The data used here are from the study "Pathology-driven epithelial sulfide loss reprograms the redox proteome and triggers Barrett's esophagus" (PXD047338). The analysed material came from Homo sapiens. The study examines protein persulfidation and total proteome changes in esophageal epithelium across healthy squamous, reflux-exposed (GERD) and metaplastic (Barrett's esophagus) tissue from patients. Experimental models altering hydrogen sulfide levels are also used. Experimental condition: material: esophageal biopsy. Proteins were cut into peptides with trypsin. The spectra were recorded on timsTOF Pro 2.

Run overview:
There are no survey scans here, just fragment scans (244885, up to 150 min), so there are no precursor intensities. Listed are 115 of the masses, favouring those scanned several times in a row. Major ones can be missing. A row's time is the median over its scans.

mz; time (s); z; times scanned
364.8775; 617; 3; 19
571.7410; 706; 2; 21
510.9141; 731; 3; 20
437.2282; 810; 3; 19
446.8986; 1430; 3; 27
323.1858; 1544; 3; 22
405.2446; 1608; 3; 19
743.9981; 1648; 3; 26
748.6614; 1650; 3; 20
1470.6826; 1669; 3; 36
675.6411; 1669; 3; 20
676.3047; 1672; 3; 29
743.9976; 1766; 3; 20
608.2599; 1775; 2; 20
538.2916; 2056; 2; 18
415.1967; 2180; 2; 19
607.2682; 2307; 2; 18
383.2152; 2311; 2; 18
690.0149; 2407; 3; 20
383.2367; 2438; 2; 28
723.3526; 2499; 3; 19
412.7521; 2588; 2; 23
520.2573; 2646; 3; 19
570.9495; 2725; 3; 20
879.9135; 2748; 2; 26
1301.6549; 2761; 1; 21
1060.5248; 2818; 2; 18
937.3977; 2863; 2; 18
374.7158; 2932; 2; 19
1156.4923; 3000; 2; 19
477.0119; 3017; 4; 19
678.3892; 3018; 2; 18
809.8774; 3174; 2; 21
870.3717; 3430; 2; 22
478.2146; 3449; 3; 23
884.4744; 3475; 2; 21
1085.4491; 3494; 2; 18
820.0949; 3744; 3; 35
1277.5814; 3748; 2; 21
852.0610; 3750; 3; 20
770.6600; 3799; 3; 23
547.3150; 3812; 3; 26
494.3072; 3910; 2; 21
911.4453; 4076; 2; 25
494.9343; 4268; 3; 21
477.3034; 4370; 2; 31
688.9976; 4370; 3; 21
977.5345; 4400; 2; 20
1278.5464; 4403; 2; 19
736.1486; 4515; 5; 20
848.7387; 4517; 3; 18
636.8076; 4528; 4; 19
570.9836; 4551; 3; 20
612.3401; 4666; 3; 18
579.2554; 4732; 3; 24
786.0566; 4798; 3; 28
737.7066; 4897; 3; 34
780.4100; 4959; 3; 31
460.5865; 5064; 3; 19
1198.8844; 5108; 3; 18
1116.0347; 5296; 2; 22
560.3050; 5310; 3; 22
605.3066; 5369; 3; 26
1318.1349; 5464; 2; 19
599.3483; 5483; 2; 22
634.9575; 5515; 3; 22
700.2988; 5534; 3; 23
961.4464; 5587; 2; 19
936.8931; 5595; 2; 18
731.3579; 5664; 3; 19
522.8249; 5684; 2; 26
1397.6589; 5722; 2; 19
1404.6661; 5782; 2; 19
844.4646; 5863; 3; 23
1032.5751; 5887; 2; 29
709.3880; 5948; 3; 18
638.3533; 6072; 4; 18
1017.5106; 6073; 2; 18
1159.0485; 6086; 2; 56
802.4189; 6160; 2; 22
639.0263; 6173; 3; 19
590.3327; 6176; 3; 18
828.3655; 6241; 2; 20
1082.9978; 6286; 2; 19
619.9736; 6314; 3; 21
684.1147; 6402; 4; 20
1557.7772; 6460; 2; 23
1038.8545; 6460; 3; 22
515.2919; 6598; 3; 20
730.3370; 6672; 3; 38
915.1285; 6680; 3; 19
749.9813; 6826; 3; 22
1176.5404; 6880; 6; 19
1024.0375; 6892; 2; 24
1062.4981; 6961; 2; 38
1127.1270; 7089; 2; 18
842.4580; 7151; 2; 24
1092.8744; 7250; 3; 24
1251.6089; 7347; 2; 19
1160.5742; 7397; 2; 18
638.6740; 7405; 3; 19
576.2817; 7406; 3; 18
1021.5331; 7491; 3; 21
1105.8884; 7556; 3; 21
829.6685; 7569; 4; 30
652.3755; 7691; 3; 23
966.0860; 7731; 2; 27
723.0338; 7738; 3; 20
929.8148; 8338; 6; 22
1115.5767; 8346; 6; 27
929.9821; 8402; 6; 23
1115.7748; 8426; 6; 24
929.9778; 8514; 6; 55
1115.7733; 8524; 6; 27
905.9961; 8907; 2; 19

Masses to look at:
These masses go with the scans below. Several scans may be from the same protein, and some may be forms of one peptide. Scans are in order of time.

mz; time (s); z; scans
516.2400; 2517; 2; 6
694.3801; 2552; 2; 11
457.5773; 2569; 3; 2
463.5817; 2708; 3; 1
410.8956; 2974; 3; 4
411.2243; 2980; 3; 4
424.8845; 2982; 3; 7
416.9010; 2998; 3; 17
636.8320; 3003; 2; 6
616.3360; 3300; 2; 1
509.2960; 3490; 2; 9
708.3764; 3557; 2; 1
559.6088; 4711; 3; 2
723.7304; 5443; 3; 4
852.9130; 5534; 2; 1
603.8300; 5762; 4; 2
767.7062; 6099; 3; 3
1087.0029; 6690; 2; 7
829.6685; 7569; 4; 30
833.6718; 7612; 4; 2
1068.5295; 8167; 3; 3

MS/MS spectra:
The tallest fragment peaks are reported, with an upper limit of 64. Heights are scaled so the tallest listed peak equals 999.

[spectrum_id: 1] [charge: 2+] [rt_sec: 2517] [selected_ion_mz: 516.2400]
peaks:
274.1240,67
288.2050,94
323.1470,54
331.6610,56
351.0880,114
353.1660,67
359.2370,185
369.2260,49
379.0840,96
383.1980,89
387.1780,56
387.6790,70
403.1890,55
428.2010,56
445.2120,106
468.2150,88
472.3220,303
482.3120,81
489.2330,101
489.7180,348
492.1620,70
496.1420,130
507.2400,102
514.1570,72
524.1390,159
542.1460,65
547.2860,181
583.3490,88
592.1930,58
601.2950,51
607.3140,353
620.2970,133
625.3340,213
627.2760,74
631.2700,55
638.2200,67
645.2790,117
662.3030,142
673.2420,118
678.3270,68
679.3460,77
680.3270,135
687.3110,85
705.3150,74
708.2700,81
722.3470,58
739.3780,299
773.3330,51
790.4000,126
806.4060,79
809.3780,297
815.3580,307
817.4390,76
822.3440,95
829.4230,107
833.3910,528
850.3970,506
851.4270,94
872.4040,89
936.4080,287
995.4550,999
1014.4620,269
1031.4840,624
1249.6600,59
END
Leading candidate: YENELALR + an aluminium ion in place of three protons (+23.958 Da) (site open), probability 0.90
From: Keratin, type I cytoskeletal 13 (KRT13, P13646) (or a close relative), a common contaminant
Annotation:
ion	m/z
y2	288.2050
y3	359.2370
y4	472.3220
prec-H2O 2+	507.2400
b4-H2O	542.1460
y5-H2O	607.3140
y5	625.3340
b5	673.2420
y6-NH3	722.3470
y6	739.3780
y7-H2O	850.3970
prec	1031.4840

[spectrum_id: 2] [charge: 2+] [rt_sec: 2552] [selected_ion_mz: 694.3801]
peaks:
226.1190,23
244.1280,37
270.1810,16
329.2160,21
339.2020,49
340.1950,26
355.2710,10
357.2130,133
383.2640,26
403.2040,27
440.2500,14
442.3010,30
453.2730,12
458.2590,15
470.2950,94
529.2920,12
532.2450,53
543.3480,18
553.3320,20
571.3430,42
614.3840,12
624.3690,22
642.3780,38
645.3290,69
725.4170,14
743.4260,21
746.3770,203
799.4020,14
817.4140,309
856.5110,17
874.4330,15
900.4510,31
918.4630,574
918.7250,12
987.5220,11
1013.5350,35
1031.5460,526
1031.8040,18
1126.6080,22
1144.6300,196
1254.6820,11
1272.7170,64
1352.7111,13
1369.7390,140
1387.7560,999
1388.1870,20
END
Leading candidate: DKILTATIENNR, probability 0.99
From: Keratin, type I cytoskeletal 13 (KRT13, P13646) (or a close relative), a common contaminant
Annotation:
ion	m/z
b2-H2O	226.1190
b2	244.1280
a3	329.2160
b3-H2O	339.2020
internal-KIL	355.2710
b3	357.2130
y3	403.2040
a4	442.3010
b4-NH3	453.2730
b4	470.2950
y4	532.2450
a5	543.3480
b5-H2O	553.3320
b5	571.3430
a6	614.3840
b6-H2O	624.3690
b6	642.3780
y5	645.3290
b7-H2O	725.4170
b7	743.4260
y6	746.3770
y7-H2O	799.4020
y7	817.4140
b8	856.5110
y8-H2O	900.4510
y8	918.4630
y9-H2O	1013.5350
y9	1031.5460
y10-H2O	1126.6080
y10	1144.6300
y11	1272.7170
prec	1387.7560

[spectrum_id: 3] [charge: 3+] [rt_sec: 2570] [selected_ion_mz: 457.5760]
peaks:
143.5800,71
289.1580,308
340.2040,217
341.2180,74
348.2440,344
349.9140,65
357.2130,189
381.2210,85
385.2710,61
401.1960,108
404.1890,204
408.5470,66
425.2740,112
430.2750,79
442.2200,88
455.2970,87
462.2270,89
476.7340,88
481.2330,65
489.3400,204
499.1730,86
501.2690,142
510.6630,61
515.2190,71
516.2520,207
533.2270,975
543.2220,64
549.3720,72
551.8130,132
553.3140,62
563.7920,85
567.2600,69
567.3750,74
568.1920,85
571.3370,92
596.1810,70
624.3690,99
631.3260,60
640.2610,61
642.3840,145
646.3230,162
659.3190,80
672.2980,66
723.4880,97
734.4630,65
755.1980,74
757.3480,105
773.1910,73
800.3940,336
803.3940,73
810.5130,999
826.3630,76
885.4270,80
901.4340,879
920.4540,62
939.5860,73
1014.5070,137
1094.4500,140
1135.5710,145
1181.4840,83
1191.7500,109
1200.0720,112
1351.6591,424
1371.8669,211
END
Leading candidate: DKILTATIEN[-17.0265]NR, probability 0.45; or DKILTATIENN[-17.0265]R, probability 0.05
Same sequence; the site is what is uncertain.
From: Keratin, type I cytoskeletal 13 (KRT13, P13646) (or a close relative), a common contaminant, if the peptide is right
Annotation, assuming the first:
ion	m/z
y2	289.1580
b3	357.2130
y8-H2O 2+	442.2200
y4	515.2190
b5	571.3370
b6-H2O	624.3690
b6	642.3840
y7	800.3940
y8	901.4340
y9	1014.5070

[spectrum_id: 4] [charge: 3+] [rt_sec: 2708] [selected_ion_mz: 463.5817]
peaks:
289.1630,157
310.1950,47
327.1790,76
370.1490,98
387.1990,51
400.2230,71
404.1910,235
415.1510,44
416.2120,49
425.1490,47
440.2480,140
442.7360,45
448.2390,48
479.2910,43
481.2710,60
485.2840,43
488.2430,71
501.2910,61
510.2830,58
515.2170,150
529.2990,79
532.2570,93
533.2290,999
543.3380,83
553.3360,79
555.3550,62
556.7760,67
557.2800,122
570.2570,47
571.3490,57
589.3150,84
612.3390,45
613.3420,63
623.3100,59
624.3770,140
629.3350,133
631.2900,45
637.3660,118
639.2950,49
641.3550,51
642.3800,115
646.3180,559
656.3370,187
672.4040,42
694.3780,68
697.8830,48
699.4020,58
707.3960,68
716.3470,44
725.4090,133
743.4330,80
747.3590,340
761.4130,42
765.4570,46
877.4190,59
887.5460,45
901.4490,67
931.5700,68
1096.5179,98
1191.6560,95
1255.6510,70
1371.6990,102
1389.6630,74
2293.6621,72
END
Relative to scan 2, this peptide measures about 0.98 Da heavier. Recurring here: that scan's b5, b6 and b7. Moved by the same mass: that scan's y3 to 404.1910, y4 to 533.2290, y5 to 646.3180, y6 to 747.3590.
Leading candidate: DKILTATIEN[+0.9840]NR, probability 0.95
From: Keratin, type I cytoskeletal 13 (KRT13, P13646) (or a close relative), a common contaminant
Annotation:
ion	m/z
y2	289.1630
y3	404.1910
y4-H2O	515.2170
y4	533.2290
b5-H2O	553.3360
b5	571.3490
b6-H2O	624.3770
y11 2+	637.3660
b6	642.3800
y5	646.3180
b7-H2O	725.4090
b7	743.4330
y6	747.3590
y8-H2O	901.4490

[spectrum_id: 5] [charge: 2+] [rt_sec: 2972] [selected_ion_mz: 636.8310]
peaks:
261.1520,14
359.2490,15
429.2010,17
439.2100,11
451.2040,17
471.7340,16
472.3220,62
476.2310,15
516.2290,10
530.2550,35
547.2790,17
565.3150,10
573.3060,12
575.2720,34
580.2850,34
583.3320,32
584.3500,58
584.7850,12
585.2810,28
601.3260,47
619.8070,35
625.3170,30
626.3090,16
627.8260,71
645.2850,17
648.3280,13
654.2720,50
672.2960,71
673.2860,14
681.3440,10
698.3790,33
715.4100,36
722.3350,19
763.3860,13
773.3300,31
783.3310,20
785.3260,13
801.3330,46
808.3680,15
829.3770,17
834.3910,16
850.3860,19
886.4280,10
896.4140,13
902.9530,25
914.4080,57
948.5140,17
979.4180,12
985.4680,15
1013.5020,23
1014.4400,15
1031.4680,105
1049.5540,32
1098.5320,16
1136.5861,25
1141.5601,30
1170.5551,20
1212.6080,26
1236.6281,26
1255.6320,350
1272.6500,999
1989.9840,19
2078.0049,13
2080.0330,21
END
Leading candidate: LKYENELALR and an aluminium ion in place of three protons (+23.958 Da), position not fixed by the fragments, probability 0.90
From: Keratin, type I cytoskeletal 13 (KRT13, P13646) (or a close relative), a common contaminant
Annotation:
ion	m/z
y4	472.3220
y8 2+	516.2290
y9 2+	580.2850
y5	625.3170
prec-H2O 2+	627.8260
b5	648.3280
y6-NH3	722.3350
b6-H2O	783.3310
b6	801.3330
y7-H2O	850.3860
b7-H2O	896.4140
b7	914.4080
b8	985.4680
y8-NH3	1014.4400
y8	1031.4680
b9	1098.5320
y9-H2O	1141.5601
prec	1272.6500

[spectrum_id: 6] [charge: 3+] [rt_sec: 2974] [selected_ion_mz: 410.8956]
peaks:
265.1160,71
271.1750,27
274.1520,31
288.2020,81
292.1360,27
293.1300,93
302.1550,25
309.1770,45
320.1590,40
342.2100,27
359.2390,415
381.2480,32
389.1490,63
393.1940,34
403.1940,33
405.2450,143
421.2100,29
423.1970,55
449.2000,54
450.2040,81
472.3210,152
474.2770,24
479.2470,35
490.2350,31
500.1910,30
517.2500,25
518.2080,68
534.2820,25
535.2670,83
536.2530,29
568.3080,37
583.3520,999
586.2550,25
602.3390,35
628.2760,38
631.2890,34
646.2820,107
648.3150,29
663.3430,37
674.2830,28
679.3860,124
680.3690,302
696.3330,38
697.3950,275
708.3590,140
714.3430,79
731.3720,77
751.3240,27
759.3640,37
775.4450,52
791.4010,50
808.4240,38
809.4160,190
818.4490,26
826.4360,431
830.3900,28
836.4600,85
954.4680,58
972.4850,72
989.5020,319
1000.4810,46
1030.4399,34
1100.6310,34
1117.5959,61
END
Against scan 5, this peptide measures about 41.98 Da lighter. Shared peaks include scan 5's y4. Moved by the same mass: that scan's b6 to 759.3640, y8 to 989.5020.
Leading candidate: LKYENE[-18.0106]LALR, probability 0.90
From: Keratin, type I cytoskeletal 13 (KRT13, P13646) (or a close relative), a common contaminant
Annotation:
ion	m/z
y2-NH3	271.1750
y2	288.2020
y3-NH3	342.2100
y3	359.2390
b3	405.2450
y4	472.3210
b4	534.2820
y5	583.3520
y6-H2O	679.3860
y6-NH3	680.3690
y6	697.3950
a6	731.3720
b6	759.3640
y7-H2O	808.4240
y7-NH3	809.4160
y7	826.4360
y8-NH3	972.4850
y8	989.5020
y9	1117.5959

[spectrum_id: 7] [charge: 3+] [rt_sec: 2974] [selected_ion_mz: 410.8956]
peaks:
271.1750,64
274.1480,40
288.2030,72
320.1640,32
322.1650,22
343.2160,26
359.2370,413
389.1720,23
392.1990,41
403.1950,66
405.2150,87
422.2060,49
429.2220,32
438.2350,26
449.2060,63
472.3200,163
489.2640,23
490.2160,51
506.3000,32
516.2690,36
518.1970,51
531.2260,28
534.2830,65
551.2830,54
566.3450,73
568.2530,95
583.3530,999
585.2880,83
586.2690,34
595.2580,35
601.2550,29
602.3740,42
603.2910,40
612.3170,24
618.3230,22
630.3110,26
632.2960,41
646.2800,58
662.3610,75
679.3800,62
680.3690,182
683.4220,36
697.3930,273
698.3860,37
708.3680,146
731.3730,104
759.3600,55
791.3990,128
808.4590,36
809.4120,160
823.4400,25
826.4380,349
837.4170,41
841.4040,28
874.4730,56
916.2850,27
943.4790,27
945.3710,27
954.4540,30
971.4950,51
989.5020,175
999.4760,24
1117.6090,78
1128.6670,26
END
The same precursor as scan 6 and at about the same time. The peaks in common include scan 6's y2, y3, y4, y5, y6, y7, y8 and y9.
Leading candidate: LKYENE[-18.0106]LALR, probability 0.90
From: Keratin, type I cytoskeletal 13 (KRT13, P13646) (or a close relative), a common contaminant
Annotation:
ion	m/z
y2-NH3	271.1750
y2	288.2030
y3	359.2370
y7-NH3 2+	405.2150
y4	472.3200
b4-H2O	516.2690
b4	534.2830
y5	583.3530
b5-H2O	630.3110
y6-H2O	679.3800
y6-NH3	680.3690
y6	697.3930
b6	759.3600
y7-NH3	809.4120
y7	826.4380
b8	943.4790
y8-H2O	971.4950
y8	989.5020
y9	1117.6090

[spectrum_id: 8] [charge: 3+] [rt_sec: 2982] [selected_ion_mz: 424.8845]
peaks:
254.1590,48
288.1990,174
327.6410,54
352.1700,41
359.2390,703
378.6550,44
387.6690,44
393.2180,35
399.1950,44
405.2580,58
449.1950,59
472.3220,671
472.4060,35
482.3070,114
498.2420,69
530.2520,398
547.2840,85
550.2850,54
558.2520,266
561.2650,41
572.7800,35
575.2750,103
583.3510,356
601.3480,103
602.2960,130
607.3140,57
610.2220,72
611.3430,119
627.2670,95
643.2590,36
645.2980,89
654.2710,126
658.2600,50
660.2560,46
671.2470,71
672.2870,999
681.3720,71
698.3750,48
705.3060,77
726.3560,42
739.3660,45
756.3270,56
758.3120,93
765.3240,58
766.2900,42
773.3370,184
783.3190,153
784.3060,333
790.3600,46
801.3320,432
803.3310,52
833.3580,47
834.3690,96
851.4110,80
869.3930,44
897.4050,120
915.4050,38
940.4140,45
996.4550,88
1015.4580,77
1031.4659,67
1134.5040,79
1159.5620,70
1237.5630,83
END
Same neutral mass as scan 5, in a different charge state and at about the same time. A modification may sit on another residue here, which would move the fragments between the two sites. Shared peaks include that scan's b6, y4 and y8.
Leading candidate: LKYENELALR, carrying an aluminium ion in place of three protons (+23.958 Da) at an undetermined site, probability 0.90
From: Keratin, type I cytoskeletal 13 (KRT13, P13646) (or a close relative), a common contaminant
Annotation:
ion	m/z
y2	288.1990
b5-H2O 2+	327.6410
y3	359.2390
b7-NH3 2+	449.1950
y4	472.3220
a4	530.2520
b4	558.2520
y5-H2O	583.3510
b5-H2O	654.2710
b5	672.2870
y6-NH3	698.3750
a6	773.3370
b6-H2O	783.3190
b6-NH3	784.3060
b6	801.3320
y8	1031.4659
y9	1159.5620

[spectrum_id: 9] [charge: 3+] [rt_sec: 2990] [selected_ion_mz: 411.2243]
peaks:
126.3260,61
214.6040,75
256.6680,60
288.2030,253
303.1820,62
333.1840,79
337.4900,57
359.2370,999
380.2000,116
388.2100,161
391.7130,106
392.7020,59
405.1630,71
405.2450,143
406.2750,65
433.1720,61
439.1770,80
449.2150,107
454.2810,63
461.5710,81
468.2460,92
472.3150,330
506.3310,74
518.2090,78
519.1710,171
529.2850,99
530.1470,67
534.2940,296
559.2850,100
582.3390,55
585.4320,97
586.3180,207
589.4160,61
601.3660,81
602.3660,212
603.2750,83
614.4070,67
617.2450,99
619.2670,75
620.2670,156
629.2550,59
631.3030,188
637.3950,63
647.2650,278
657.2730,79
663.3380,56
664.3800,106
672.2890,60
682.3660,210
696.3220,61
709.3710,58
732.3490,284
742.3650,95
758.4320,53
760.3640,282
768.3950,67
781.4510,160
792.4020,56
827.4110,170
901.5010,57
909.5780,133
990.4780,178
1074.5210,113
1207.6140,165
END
Against scan 6, this peptide measures about 0.99 Da heavier. The peaks in common include scan 6's b3, b4, y2, y3 and y4. Moved by the same mass: scan 6's b6 to 760.3640, y7 to 827.4110, y8 to 990.4780.
Leading candidate: LKYEN[-17.0265]ELALR, probability 0.90
From: Keratin, type I cytoskeletal 13 (KRT13, P13646) (or a close relative), a common contaminant
Annotation:
ion	m/z
y2	288.2030
y3	359.2370
b3	405.2450
y4	472.3150
internal-YEN[-17.0265]E	519.1710
b9 2+	529.2850
b4	534.2940
y5	601.3660
b5	631.3030
a6	732.3490
b6	760.3640
y7	827.4110
y8	990.4780

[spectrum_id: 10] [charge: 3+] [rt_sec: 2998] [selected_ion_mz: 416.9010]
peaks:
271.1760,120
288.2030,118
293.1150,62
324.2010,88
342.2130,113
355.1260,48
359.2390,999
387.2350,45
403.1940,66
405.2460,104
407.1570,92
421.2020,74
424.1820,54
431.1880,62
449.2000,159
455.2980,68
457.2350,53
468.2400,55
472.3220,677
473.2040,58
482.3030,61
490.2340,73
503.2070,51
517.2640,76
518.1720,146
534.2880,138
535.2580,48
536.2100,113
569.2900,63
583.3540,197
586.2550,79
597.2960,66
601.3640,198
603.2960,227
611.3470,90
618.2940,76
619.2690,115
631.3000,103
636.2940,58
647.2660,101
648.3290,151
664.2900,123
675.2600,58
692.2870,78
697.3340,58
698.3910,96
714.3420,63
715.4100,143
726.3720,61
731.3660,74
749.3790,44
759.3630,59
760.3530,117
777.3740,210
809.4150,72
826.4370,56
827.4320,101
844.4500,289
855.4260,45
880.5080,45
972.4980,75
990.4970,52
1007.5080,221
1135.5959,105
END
Compared with scan 9, the neutral mass is about 17.03 Da heavier. Shared peaks include that scan's b3, b4, y2, y3, y4 and y5. Shifted by that mass: scan 9's b5 to 648.3290, y7 to 844.4500, y8 to 1007.5080.
Leading candidate: LKYENELALR, probability 0.99
From: Keratin, type I cytoskeletal 13 (KRT13, P13646) (or a close relative), a common contaminant
Annotation:
ion	m/z
y2-NH3	271.1760
y2	288.2030
y3-NH3	342.2130
y3	359.2390
b3-H2O	387.2350
b3	405.2460
internal-YEN	407.1570
y4-NH3	455.2980
y4	472.3220
b4-NH3	517.2640
b4	534.2880
y5-H2O	583.3540
y5	601.3640
b5-NH3	631.3000
b5	648.3290
y6-NH3	698.3910
y6	715.4100
a6	749.3790
b6-H2O	759.3630
b6-NH3	760.3530
b6	777.3740
y7-H2O	826.4370
y7-NH3	827.4320
y7	844.4500
y8-NH3	990.4970
y8	1007.5080
y9	1135.5959

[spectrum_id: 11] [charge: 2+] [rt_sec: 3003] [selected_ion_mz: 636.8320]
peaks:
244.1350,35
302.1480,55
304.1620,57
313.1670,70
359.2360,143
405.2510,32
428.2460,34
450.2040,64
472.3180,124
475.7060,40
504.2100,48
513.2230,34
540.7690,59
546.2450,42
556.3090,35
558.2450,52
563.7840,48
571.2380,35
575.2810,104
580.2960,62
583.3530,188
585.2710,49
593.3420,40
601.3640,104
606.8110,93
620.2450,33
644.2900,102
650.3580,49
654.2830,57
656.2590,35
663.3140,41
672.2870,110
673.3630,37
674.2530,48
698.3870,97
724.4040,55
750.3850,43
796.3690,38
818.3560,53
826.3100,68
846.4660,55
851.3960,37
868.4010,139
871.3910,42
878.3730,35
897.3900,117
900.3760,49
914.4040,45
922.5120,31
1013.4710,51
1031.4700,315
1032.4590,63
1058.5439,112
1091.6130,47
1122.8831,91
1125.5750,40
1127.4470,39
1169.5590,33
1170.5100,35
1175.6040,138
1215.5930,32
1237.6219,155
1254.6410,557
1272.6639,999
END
Same precursor as scan 5. A modification may sit on another residue here, which would move the fragments between the two sites. Shared peaks include scan 5's b7, y4, y8 and y9 2+.
Leading candidate: LKYENELALR and an aluminium ion in place of three protons (+23.958 Da), position not fixed by the fragments, probability 0.90
From: Keratin, type I cytoskeletal 13 (KRT13, P13646) (or a close relative), a common contaminant
Annotation:
ion	m/z
y3	359.2360
b3	405.2510
y4	472.3180
b9-H2O 2+	540.7690
b4	558.2450
y9 2+	580.2960
y5-H2O	583.3530
y5	601.3640
a5	644.2900
b5-H2O	654.2830
b5	672.2870
y6-NH3	698.3870
y7-NH3	851.3960
y7	868.4010
b7-NH3	897.3900
b7	914.4040
y8-H2O	1013.4710
y8	1031.4700

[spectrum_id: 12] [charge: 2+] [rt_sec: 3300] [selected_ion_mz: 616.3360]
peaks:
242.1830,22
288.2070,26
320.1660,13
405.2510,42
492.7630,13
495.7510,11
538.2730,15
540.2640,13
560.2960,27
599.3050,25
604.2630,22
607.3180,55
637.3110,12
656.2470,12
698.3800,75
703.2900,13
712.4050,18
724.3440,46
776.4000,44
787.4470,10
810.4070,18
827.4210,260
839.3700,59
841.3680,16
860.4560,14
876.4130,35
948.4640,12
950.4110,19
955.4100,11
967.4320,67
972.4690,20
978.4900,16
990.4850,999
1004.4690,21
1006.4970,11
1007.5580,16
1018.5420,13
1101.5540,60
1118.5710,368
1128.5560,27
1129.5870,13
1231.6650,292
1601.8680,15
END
The same neutral mass as scan 9, at another charge, but 5 min later. Shared peaks include that scan's b3, y2, y7 and y8.
Leading candidate: LKYEN[-17.0265]ELALR, probability 0.70
From: Keratin, type I cytoskeletal 13 (KRT13, P13646) (or a close relative), a common contaminant, if the peptide is right
Annotation:
ion	m/z
b2	242.1830
y2	288.2070
b3	405.2510
y8 2+	495.7510
y6	698.3800
y7-NH3	810.4070
y7	827.4210
y8-H2O	972.4690
y8	990.4850
y9-NH3	1101.5540
y9	1118.5710
prec	1231.6650

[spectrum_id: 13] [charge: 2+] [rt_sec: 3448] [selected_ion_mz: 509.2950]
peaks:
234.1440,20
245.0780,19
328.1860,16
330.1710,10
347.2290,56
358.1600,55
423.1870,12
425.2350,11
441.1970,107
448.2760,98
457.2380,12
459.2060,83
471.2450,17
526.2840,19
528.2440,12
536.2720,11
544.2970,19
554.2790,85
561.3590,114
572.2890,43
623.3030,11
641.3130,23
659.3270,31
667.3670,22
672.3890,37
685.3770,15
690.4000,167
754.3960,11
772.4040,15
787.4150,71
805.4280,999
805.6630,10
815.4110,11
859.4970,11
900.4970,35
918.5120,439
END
Leading candidate: VLDELTLSK, probability 0.99
From: Keratin, type I cytoskeletal 13 (KRT13, P13646) (or a close relative), a common contaminant
Annotation:
ion	m/z
y2	234.1440
internal-DE	245.0780
b3	328.1860
y3	347.2290
internal-LDE	358.1600
y4	448.2760
internal-DELT	459.2060
internal-LDEL	471.2450
y5	561.3590
y6-H2O	672.3890
y6	690.4000
y7-H2O	787.4150
y7	805.4280
y8-H2O	900.4970
y8	918.5120

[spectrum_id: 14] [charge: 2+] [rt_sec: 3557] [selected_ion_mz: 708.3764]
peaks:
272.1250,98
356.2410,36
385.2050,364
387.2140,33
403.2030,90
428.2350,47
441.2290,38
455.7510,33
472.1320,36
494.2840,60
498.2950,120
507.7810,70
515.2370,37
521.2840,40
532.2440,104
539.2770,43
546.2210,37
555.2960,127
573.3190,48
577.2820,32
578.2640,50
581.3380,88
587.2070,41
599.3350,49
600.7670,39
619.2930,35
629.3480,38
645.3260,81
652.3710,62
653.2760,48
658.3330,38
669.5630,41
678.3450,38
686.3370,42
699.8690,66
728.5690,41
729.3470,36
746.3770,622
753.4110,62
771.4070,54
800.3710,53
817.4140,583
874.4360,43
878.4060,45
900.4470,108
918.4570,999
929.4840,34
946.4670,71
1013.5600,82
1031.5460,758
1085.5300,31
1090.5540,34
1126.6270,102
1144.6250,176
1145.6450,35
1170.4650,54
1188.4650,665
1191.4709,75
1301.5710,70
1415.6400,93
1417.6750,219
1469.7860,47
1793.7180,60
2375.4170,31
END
Relative to scan 2, this peptide measures about 27.99 Da heavier. The peaks in common include that scan's y3, y4, y5, y6, y7, y8, y9 and y10. Moved by the same mass: that scan's b2 to 272.1250, b3 to 385.2050, b4 to 498.2950, b5 to 599.3350.
Leading candidate: DK[+27.9949]ILTATIENNR, probability 0.70; or [+27.9949]-DKILTATIENNR, probability 0.20
Same sequence; the site is what is uncertain.
From: Keratin, type I cytoskeletal 13 (KRT13, P13646) (or a close relative), a common contaminant
Annotation, assuming the first:
ion	m/z
b2	272.1250
b3	385.2050
y3	403.2030
b4	498.2950
y4	532.2440
b10-H2O 2+	555.2960
b5-H2O	581.3380
b5	599.3350
y5	645.3260
b6-H2O	652.3710
prec-NH3 2+	699.8690
y6-NH3	729.3470
y6	746.3770
b7-H2O	753.4110
y7	817.4140
y8-H2O	900.4470
y8	918.4570
b9	1013.5600
y9	1031.5460
y10-H2O	1126.6270
y10	1144.6250

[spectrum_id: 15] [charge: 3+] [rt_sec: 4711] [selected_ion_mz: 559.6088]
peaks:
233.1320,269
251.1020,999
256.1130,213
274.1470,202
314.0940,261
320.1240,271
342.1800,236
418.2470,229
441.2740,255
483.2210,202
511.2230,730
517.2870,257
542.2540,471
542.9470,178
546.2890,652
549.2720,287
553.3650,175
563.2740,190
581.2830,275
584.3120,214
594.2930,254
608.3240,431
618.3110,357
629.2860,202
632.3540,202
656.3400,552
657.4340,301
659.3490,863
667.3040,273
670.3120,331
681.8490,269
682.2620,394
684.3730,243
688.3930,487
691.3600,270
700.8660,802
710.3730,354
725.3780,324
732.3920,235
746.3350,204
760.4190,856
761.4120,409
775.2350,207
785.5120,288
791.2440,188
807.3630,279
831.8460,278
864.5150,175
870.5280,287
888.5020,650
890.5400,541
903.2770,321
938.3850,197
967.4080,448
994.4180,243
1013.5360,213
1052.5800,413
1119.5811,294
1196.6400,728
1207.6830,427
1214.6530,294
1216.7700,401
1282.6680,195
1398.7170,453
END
Leading candidate: DYSPYYKTIEELR, probability 0.99
From: Keratin, type I cytoskeletal 13 (KRT13, P13646) (or a close relative), a common contaminant
Annotation:
ion	m/z
a2	251.1020
y8-H2O 2+	517.2870
y4	546.2890
y10 2+	656.3400
y11-NH3 2+	691.3600
y6	760.4190
y7	888.5020
y9-H2O	1196.6400
y9	1214.6530
y11	1398.7170

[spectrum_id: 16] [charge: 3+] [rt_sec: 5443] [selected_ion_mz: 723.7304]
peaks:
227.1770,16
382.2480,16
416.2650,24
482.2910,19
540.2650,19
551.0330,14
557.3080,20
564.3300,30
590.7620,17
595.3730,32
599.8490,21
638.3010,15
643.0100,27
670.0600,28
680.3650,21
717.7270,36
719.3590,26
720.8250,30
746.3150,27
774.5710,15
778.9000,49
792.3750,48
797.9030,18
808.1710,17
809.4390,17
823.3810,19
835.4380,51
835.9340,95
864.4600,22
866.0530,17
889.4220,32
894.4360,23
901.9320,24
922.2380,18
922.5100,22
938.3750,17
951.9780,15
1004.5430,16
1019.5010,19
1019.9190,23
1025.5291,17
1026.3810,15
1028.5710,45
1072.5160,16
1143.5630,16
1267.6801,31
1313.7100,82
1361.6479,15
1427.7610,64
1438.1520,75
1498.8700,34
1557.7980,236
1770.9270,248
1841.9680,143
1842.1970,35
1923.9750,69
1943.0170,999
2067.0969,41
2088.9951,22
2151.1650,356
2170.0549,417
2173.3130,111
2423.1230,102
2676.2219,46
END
Leading candidate: ILTATIENN[+0.9840]RVILEIDNAR, probability 0.85; or ILTATIEN[+0.9840]NRVILEIDNAR, probability 0.05
Same sequence; the site is what is uncertain.
From: Keratin, type I cytoskeletal 13 (KRT13, P13646) (or a close relative), a common contaminant
Annotation, assuming the first:
ion	m/z
b2	227.1770
b5-H2O	482.2910
b6-H2O	595.3730
y10 2+	599.8490
prec-H2O 3+	717.7270
y13 2+	778.9000
y14 2+	835.4380
y14 2+ isotope	835.9340
y18 2+	1028.5710
y11	1313.7100
y12	1427.7610
y15	1770.9270
y16	1841.9680
y17	1943.0170

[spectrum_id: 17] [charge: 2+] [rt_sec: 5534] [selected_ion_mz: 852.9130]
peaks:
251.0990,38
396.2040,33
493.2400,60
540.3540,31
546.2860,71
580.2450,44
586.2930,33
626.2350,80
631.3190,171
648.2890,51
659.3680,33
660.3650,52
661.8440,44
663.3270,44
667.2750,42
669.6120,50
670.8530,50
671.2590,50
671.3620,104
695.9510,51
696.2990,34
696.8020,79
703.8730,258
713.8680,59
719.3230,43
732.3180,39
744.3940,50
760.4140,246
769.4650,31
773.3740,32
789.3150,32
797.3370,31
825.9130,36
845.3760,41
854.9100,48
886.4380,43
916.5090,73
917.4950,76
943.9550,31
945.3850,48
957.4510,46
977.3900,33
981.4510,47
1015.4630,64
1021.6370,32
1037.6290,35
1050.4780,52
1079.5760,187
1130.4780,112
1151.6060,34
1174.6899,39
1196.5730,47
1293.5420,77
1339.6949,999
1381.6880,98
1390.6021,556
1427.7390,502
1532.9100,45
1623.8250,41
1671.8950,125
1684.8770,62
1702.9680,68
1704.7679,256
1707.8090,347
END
Relative to scan 15, the neutral mass is about 28.01 Da heavier. The peaks in common include that scan's y4 and y6. Shifted by that mass: scan 15's y7 to 916.5090.
Leading candidate: DYSPYYK[+27.9949]TIEELR, probability 0.90
From: Keratin, type I cytoskeletal 13 (KRT13, P13646) (or a close relative), a common contaminant
Annotation:
ion	m/z
a2	251.0990
y4	546.2860
b5	626.2350
y5	659.3680
y10-NH3 2+	661.8440
y11 2+	713.8680
y6	760.4140
b6	789.3150
y7	916.5090
b7	945.3850
y8	1079.5760
y10	1339.6949

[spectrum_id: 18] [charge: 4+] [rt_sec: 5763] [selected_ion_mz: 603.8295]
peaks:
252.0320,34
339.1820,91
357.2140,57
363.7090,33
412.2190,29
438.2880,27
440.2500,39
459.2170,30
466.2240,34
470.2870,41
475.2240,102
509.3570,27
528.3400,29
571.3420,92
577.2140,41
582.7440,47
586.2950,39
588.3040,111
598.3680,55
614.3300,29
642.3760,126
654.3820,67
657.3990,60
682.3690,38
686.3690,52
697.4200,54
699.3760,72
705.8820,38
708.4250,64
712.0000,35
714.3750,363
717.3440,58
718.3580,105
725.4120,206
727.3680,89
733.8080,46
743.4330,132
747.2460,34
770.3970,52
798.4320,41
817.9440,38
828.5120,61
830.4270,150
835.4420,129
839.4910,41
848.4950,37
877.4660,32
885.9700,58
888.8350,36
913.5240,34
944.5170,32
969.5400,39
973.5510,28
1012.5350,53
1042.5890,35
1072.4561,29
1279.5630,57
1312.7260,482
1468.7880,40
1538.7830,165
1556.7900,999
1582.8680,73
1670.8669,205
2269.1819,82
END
Leading candidate: DKILTATIENN[+0.9840]RVILEIDNAR, probability 0.50; or DKILTATIEN[+0.9840]NRVILEIDNAR, probability 0.50
Same sequence; the site is what is uncertain.
From: Keratin, type I cytoskeletal 13 (KRT13, P13646) (or a close relative), a common contaminant
Annotation, assuming the first:
ion	m/z
b3	357.2140
b7-NH3 2+	363.7090
b4	470.2870
y4	475.2240
b5	571.3420
y5	588.3040
b6	642.3760
y12-NH3 2+	705.8820
y12 2+	714.3750
y6	717.3440
b7-H2O	725.4120
b7	743.4330
y13-NH3 2+	770.3970
y7	830.4270
y14 2+	835.4420
b8-NH3	839.4910
b15 2+	848.4950
y15-NH3 2+	877.4660
y15 2+	885.9700
b17 2+	969.5400
y9	1042.5890
y13-H2O	1538.7830
y13	1556.7900
b14	1582.8680

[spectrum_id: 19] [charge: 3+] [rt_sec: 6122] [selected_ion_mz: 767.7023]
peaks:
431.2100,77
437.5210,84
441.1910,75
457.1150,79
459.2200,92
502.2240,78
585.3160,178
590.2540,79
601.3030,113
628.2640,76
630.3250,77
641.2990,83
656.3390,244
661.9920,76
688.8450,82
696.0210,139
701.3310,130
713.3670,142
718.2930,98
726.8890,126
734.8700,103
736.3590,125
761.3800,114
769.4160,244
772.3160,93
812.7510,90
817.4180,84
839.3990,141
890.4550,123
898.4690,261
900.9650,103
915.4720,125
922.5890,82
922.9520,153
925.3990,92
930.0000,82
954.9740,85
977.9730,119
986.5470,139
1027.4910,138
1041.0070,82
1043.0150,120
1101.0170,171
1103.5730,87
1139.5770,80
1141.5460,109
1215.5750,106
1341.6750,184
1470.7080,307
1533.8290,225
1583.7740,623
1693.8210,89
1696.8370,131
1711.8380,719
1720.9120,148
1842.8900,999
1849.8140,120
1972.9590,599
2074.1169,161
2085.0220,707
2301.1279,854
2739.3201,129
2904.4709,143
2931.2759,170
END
Leading candidate: TDLEMQIESLNEELAYM[+15.9949]KK, probability 0.99
From: Keratin, type I cytoskeletal 13 (KRT13, P13646) (or a close relative), a common contaminant
Annotation:
ion	m/z
b4-H2O	441.1910
y4	585.3160
b5	590.2540
y5	656.3390
y6	769.4160
y7	898.4690
y16-NH3 2+	977.9730
y17 2+	1043.0150
y9	1141.5460
y11	1341.6750
y12	1470.7080
y13	1583.7740
y14-H2O	1693.8210
y14	1711.8380
y15	1842.8900
y17	2085.0220

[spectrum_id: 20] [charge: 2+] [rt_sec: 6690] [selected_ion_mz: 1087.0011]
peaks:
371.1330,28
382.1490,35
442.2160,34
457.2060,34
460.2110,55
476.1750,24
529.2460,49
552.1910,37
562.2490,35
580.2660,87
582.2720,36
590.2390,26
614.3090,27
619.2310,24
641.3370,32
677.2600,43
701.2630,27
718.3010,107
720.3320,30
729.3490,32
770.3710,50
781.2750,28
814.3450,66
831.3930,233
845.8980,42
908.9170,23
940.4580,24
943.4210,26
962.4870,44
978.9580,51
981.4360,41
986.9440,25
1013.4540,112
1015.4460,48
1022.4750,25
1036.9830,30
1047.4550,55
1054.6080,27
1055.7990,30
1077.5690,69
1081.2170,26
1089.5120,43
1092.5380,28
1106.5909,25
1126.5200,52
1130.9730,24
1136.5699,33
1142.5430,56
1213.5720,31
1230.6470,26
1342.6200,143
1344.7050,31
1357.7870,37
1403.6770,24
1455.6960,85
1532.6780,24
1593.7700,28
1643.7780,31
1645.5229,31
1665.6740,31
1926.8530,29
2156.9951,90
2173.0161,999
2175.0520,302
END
Relative to scan 19, the neutral mass is about 128.10 Da lighter. Moved by the same mass: that scan's y7 to 770.3710 (y6 here), y9 to 1013.4540 (y8 here), y11 to 1213.5720 (y10 here), y12 to 1342.6200 (y11 here), y13 to 1455.6960 (y12 here).
Leading candidate: TDLEMQIESLNEELAYM[+15.9949]K, probability 0.99
From: Keratin, type I cytoskeletal 13 (KRT13, P13646) (or a close relative), a common contaminant
Annotation:
ion	m/z
y3	457.2060
a5	562.2490
b5	590.2390
y5	641.3370
b6	718.3010
y6	770.3710
b7-NH3	814.3450
b7	831.3930
b8-NH3	943.4210
y16 2+	978.9580
y8	1013.4540
b9	1047.4550
y9	1126.5200
b10-H2O	1142.5430
y10	1213.5720
y11	1342.6200
y12	1455.6960
b13	1532.6780

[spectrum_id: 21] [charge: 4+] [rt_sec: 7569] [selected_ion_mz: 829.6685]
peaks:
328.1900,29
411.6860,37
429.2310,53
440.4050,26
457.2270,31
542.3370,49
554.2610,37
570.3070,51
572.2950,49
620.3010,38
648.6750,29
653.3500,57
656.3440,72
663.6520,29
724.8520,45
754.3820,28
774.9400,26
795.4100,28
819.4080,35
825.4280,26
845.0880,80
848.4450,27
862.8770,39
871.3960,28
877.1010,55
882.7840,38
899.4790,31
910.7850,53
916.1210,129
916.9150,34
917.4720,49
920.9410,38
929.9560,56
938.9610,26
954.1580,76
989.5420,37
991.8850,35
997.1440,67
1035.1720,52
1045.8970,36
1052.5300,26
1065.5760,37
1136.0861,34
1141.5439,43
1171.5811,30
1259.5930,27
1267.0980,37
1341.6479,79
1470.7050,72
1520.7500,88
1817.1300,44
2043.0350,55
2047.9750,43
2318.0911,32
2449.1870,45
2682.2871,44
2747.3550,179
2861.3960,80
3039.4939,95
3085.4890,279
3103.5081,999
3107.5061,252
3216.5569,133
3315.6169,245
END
Against scan 19, this peptide measures about 1014.56 Da heavier. The peaks in common include that scan's y5, y9, y11 and y12.
Leading candidate: VLDELTLSKTDLEM[+15.9949]QIESLNEELAYM[+15.9949]KK, probability 0.90
From: Keratin, type I cytoskeletal 13 (KRT13, P13646) (or a close relative), a common contaminant
Annotation:
ion	m/z
b3	328.1900
a4	429.2310
b4	457.2270
b5	570.3070
y15 3+	620.3010
b6-H2O	653.3500
y5	656.3440
prec-NH3 4+	825.4280
y23 3+	916.1210
y15-H2O 2+	920.9410
y15 2+	929.9560
y26 3+	1035.1720
b20-H2O 2+	1136.0861
y9	1141.5439
y11	1341.6479
y12	1470.7050
y26-CH4SO	3039.4939
y26-H2O	3085.4890
y26	3103.5081
y27	3216.5569

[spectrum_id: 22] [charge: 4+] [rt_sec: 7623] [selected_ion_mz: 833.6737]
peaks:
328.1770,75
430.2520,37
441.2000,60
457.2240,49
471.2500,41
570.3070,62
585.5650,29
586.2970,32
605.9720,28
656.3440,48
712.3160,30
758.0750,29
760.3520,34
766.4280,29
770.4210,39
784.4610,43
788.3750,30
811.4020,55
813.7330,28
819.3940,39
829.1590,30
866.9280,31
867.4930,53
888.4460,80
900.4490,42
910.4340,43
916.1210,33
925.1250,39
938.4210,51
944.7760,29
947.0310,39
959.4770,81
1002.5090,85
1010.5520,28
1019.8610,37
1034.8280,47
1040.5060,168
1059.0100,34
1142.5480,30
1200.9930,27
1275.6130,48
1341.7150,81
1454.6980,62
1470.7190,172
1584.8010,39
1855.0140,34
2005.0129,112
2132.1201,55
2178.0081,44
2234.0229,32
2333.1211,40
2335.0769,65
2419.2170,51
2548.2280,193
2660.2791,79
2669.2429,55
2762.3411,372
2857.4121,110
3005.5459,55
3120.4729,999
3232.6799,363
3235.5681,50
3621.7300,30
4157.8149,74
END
Leading candidate: VLDELTLSKTDLEM[+31.9898]QIESLNEELAYM[+15.9949]KK, probability 0.35
From: Keratin, type I cytoskeletal 13 (KRT13, P13646) (or a close relative), a common contaminant, if the peptide is right
Annotation:
ion	m/z
b4	457.2240
b5	570.3070
y5	656.3440
b7-H2O	766.4280
prec-H2O 4+	829.1590
y26 3+	1040.5060
y17 2+	1059.0100
y12	1470.7190
y19	2333.1211
y21	2548.2280
y23	2762.3411
y24-H2O	2857.4121

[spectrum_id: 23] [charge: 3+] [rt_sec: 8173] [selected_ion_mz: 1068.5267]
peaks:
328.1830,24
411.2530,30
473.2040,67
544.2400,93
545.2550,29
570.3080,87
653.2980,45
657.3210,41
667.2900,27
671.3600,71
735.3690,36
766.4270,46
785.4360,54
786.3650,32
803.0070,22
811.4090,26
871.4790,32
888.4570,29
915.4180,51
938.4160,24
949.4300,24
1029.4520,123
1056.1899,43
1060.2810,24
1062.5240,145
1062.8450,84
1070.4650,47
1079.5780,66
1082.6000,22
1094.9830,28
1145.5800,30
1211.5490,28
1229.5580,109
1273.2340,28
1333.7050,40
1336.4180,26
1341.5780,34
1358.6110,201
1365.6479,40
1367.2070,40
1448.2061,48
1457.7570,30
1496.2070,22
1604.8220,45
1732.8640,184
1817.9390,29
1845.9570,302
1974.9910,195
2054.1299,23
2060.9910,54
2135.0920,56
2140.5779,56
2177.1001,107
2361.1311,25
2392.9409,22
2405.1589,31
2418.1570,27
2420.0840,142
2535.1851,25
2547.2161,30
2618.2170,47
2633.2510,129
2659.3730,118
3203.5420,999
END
Relative to scan 21, the neutral mass is about 112.09 Da lighter. Shared peaks include that scan's b3 and b5. Moved by the same mass: that scan's y9 to 1029.4520 (y8 here), y11 to 1229.5580 (y10 here), y12 to 1358.6110 (y11 here).
Leading candidate: VLDELTLSKTDLEM[+15.9949]QIESLNEELAYM[+31.9898]K, probability 0.85
From: Keratin, type I cytoskeletal 13 (KRT13, P13646) (or a close relative), a common contaminant
Annotation:
ion	m/z
b3	328.1830
y3	473.2040
y4	544.2400
b5	570.3080
y5	657.3210
b6	671.3600
b7-H2O	766.4270
y6	786.3650
b8	871.4790
y7	915.4180
y15 2+	938.4160
y8	1029.4520
prec-H2O 3+	1062.5240
prec-NH3 3+	1062.8450
b10-H2O	1082.6000
y10-H2O	1211.5490
y10	1229.5580
y11-NH3	1341.5780
y11	1358.6110
y23-NH3 2+	1365.6479
b13	1457.7570
y25 2+	1496.2070
b14	1604.8220
b15	1732.8640
a16	1817.9390
b16	1845.9570
b17	1974.9910
b21	2418.1570
y20	2420.0840
b22	2547.2161
prec	3203.5420

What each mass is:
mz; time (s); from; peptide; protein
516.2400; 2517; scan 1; YENELALR plus an aluminium ion in place of three protons (+23.958 Da), site not determined; KRT13 (or a close relative), a contaminant
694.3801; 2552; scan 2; DKILTATIENNR; KRT13 (or a close relative), a contaminant
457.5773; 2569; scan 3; DKILTATIEN[-17.0265]NR (only a guess); KRT13 (or a close relative), a contaminant, if the peptide is right
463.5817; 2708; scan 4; DKILTATIEN[+0.9840]NR; KRT13 (or a close relative), a contaminant
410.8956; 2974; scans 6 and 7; LKYENE[-18.0106]LALR; KRT13 (or a close relative), a contaminant
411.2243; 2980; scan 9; LKYEN[-17.0265]ELALR; KRT13 (or a close relative), a contaminant
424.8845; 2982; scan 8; LKYENELALR with an aluminium ion in place of three protons (+23.958 Da); the site is not settled; KRT13 (or a close relative), a contaminant
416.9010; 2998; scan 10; LKYENELALR; KRT13 (or a close relative), a contaminant
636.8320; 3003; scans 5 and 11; LKYENELALR, carrying an aluminium ion in place of three protons (+23.958 Da) at an undetermined site; KRT13 (or a close relative), a contaminant
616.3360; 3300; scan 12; LKYEN[-17.0265]ELALR (uncertain); KRT13 (or a close relative), a contaminant, if the peptide is right
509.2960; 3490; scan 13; VLDELTLSK; KRT13 (or a close relative), a contaminant
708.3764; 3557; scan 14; DK[+27.9949]ILTATIENNR (site uncertain); KRT13 (or a close relative), a contaminant
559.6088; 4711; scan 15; DYSPYYKTIEELR; KRT13 (or a close relative), a contaminant
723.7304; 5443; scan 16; ILTATIENN[+0.9840]RVILEIDNAR (site uncertain); KRT13 (or a close relative), a contaminant
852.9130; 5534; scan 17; DYSPYYK[+27.9949]TIEELR; KRT13 (or a close relative), a contaminant
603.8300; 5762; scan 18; DKILTATIENN[+0.9840]RVILEIDNAR (site uncertain); KRT13 (or a close relative), a contaminant
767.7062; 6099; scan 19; TDLEMQIESLNEELAYM[+15.9949]KK; KRT13 (or a close relative), a contaminant
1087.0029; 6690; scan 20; TDLEMQIESLNEELAYM[+15.9949]K; KRT13 (or a close relative), a contaminant
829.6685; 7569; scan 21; VLDELTLSKTDLEM[+15.9949]QIESLNEELAYM[+15.9949]KK; KRT13 (or a close relative), a contaminant
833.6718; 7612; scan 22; VLDELTLSKTDLEM[+31.9898]QIESLNEELAYM[+15.9949]KK (only a guess); KRT13 (or a close relative), a contaminant, if the peptide is right
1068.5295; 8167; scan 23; VLDELTLSKTDLEM[+15.9949]QIESLNEELAYM[+31.9898]K; KRT13 (or a close relative), a contaminant

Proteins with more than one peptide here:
- Scans 1, 2, 4, 5, 6, 7, 8, 9, 10, 11, 13, 14, 15, 16, 17, 18, 19, 20, 21 and 23: 11 peptides of Keratin, type I cytoskeletal 13 (KRT13, P13646), a common contaminant. These scans cover residues 151-184, 192-201 and 214-241 of its 458 residues. 4 of the peptides could also come from a close relative. Scans 3, 12 and 22 may belong here too.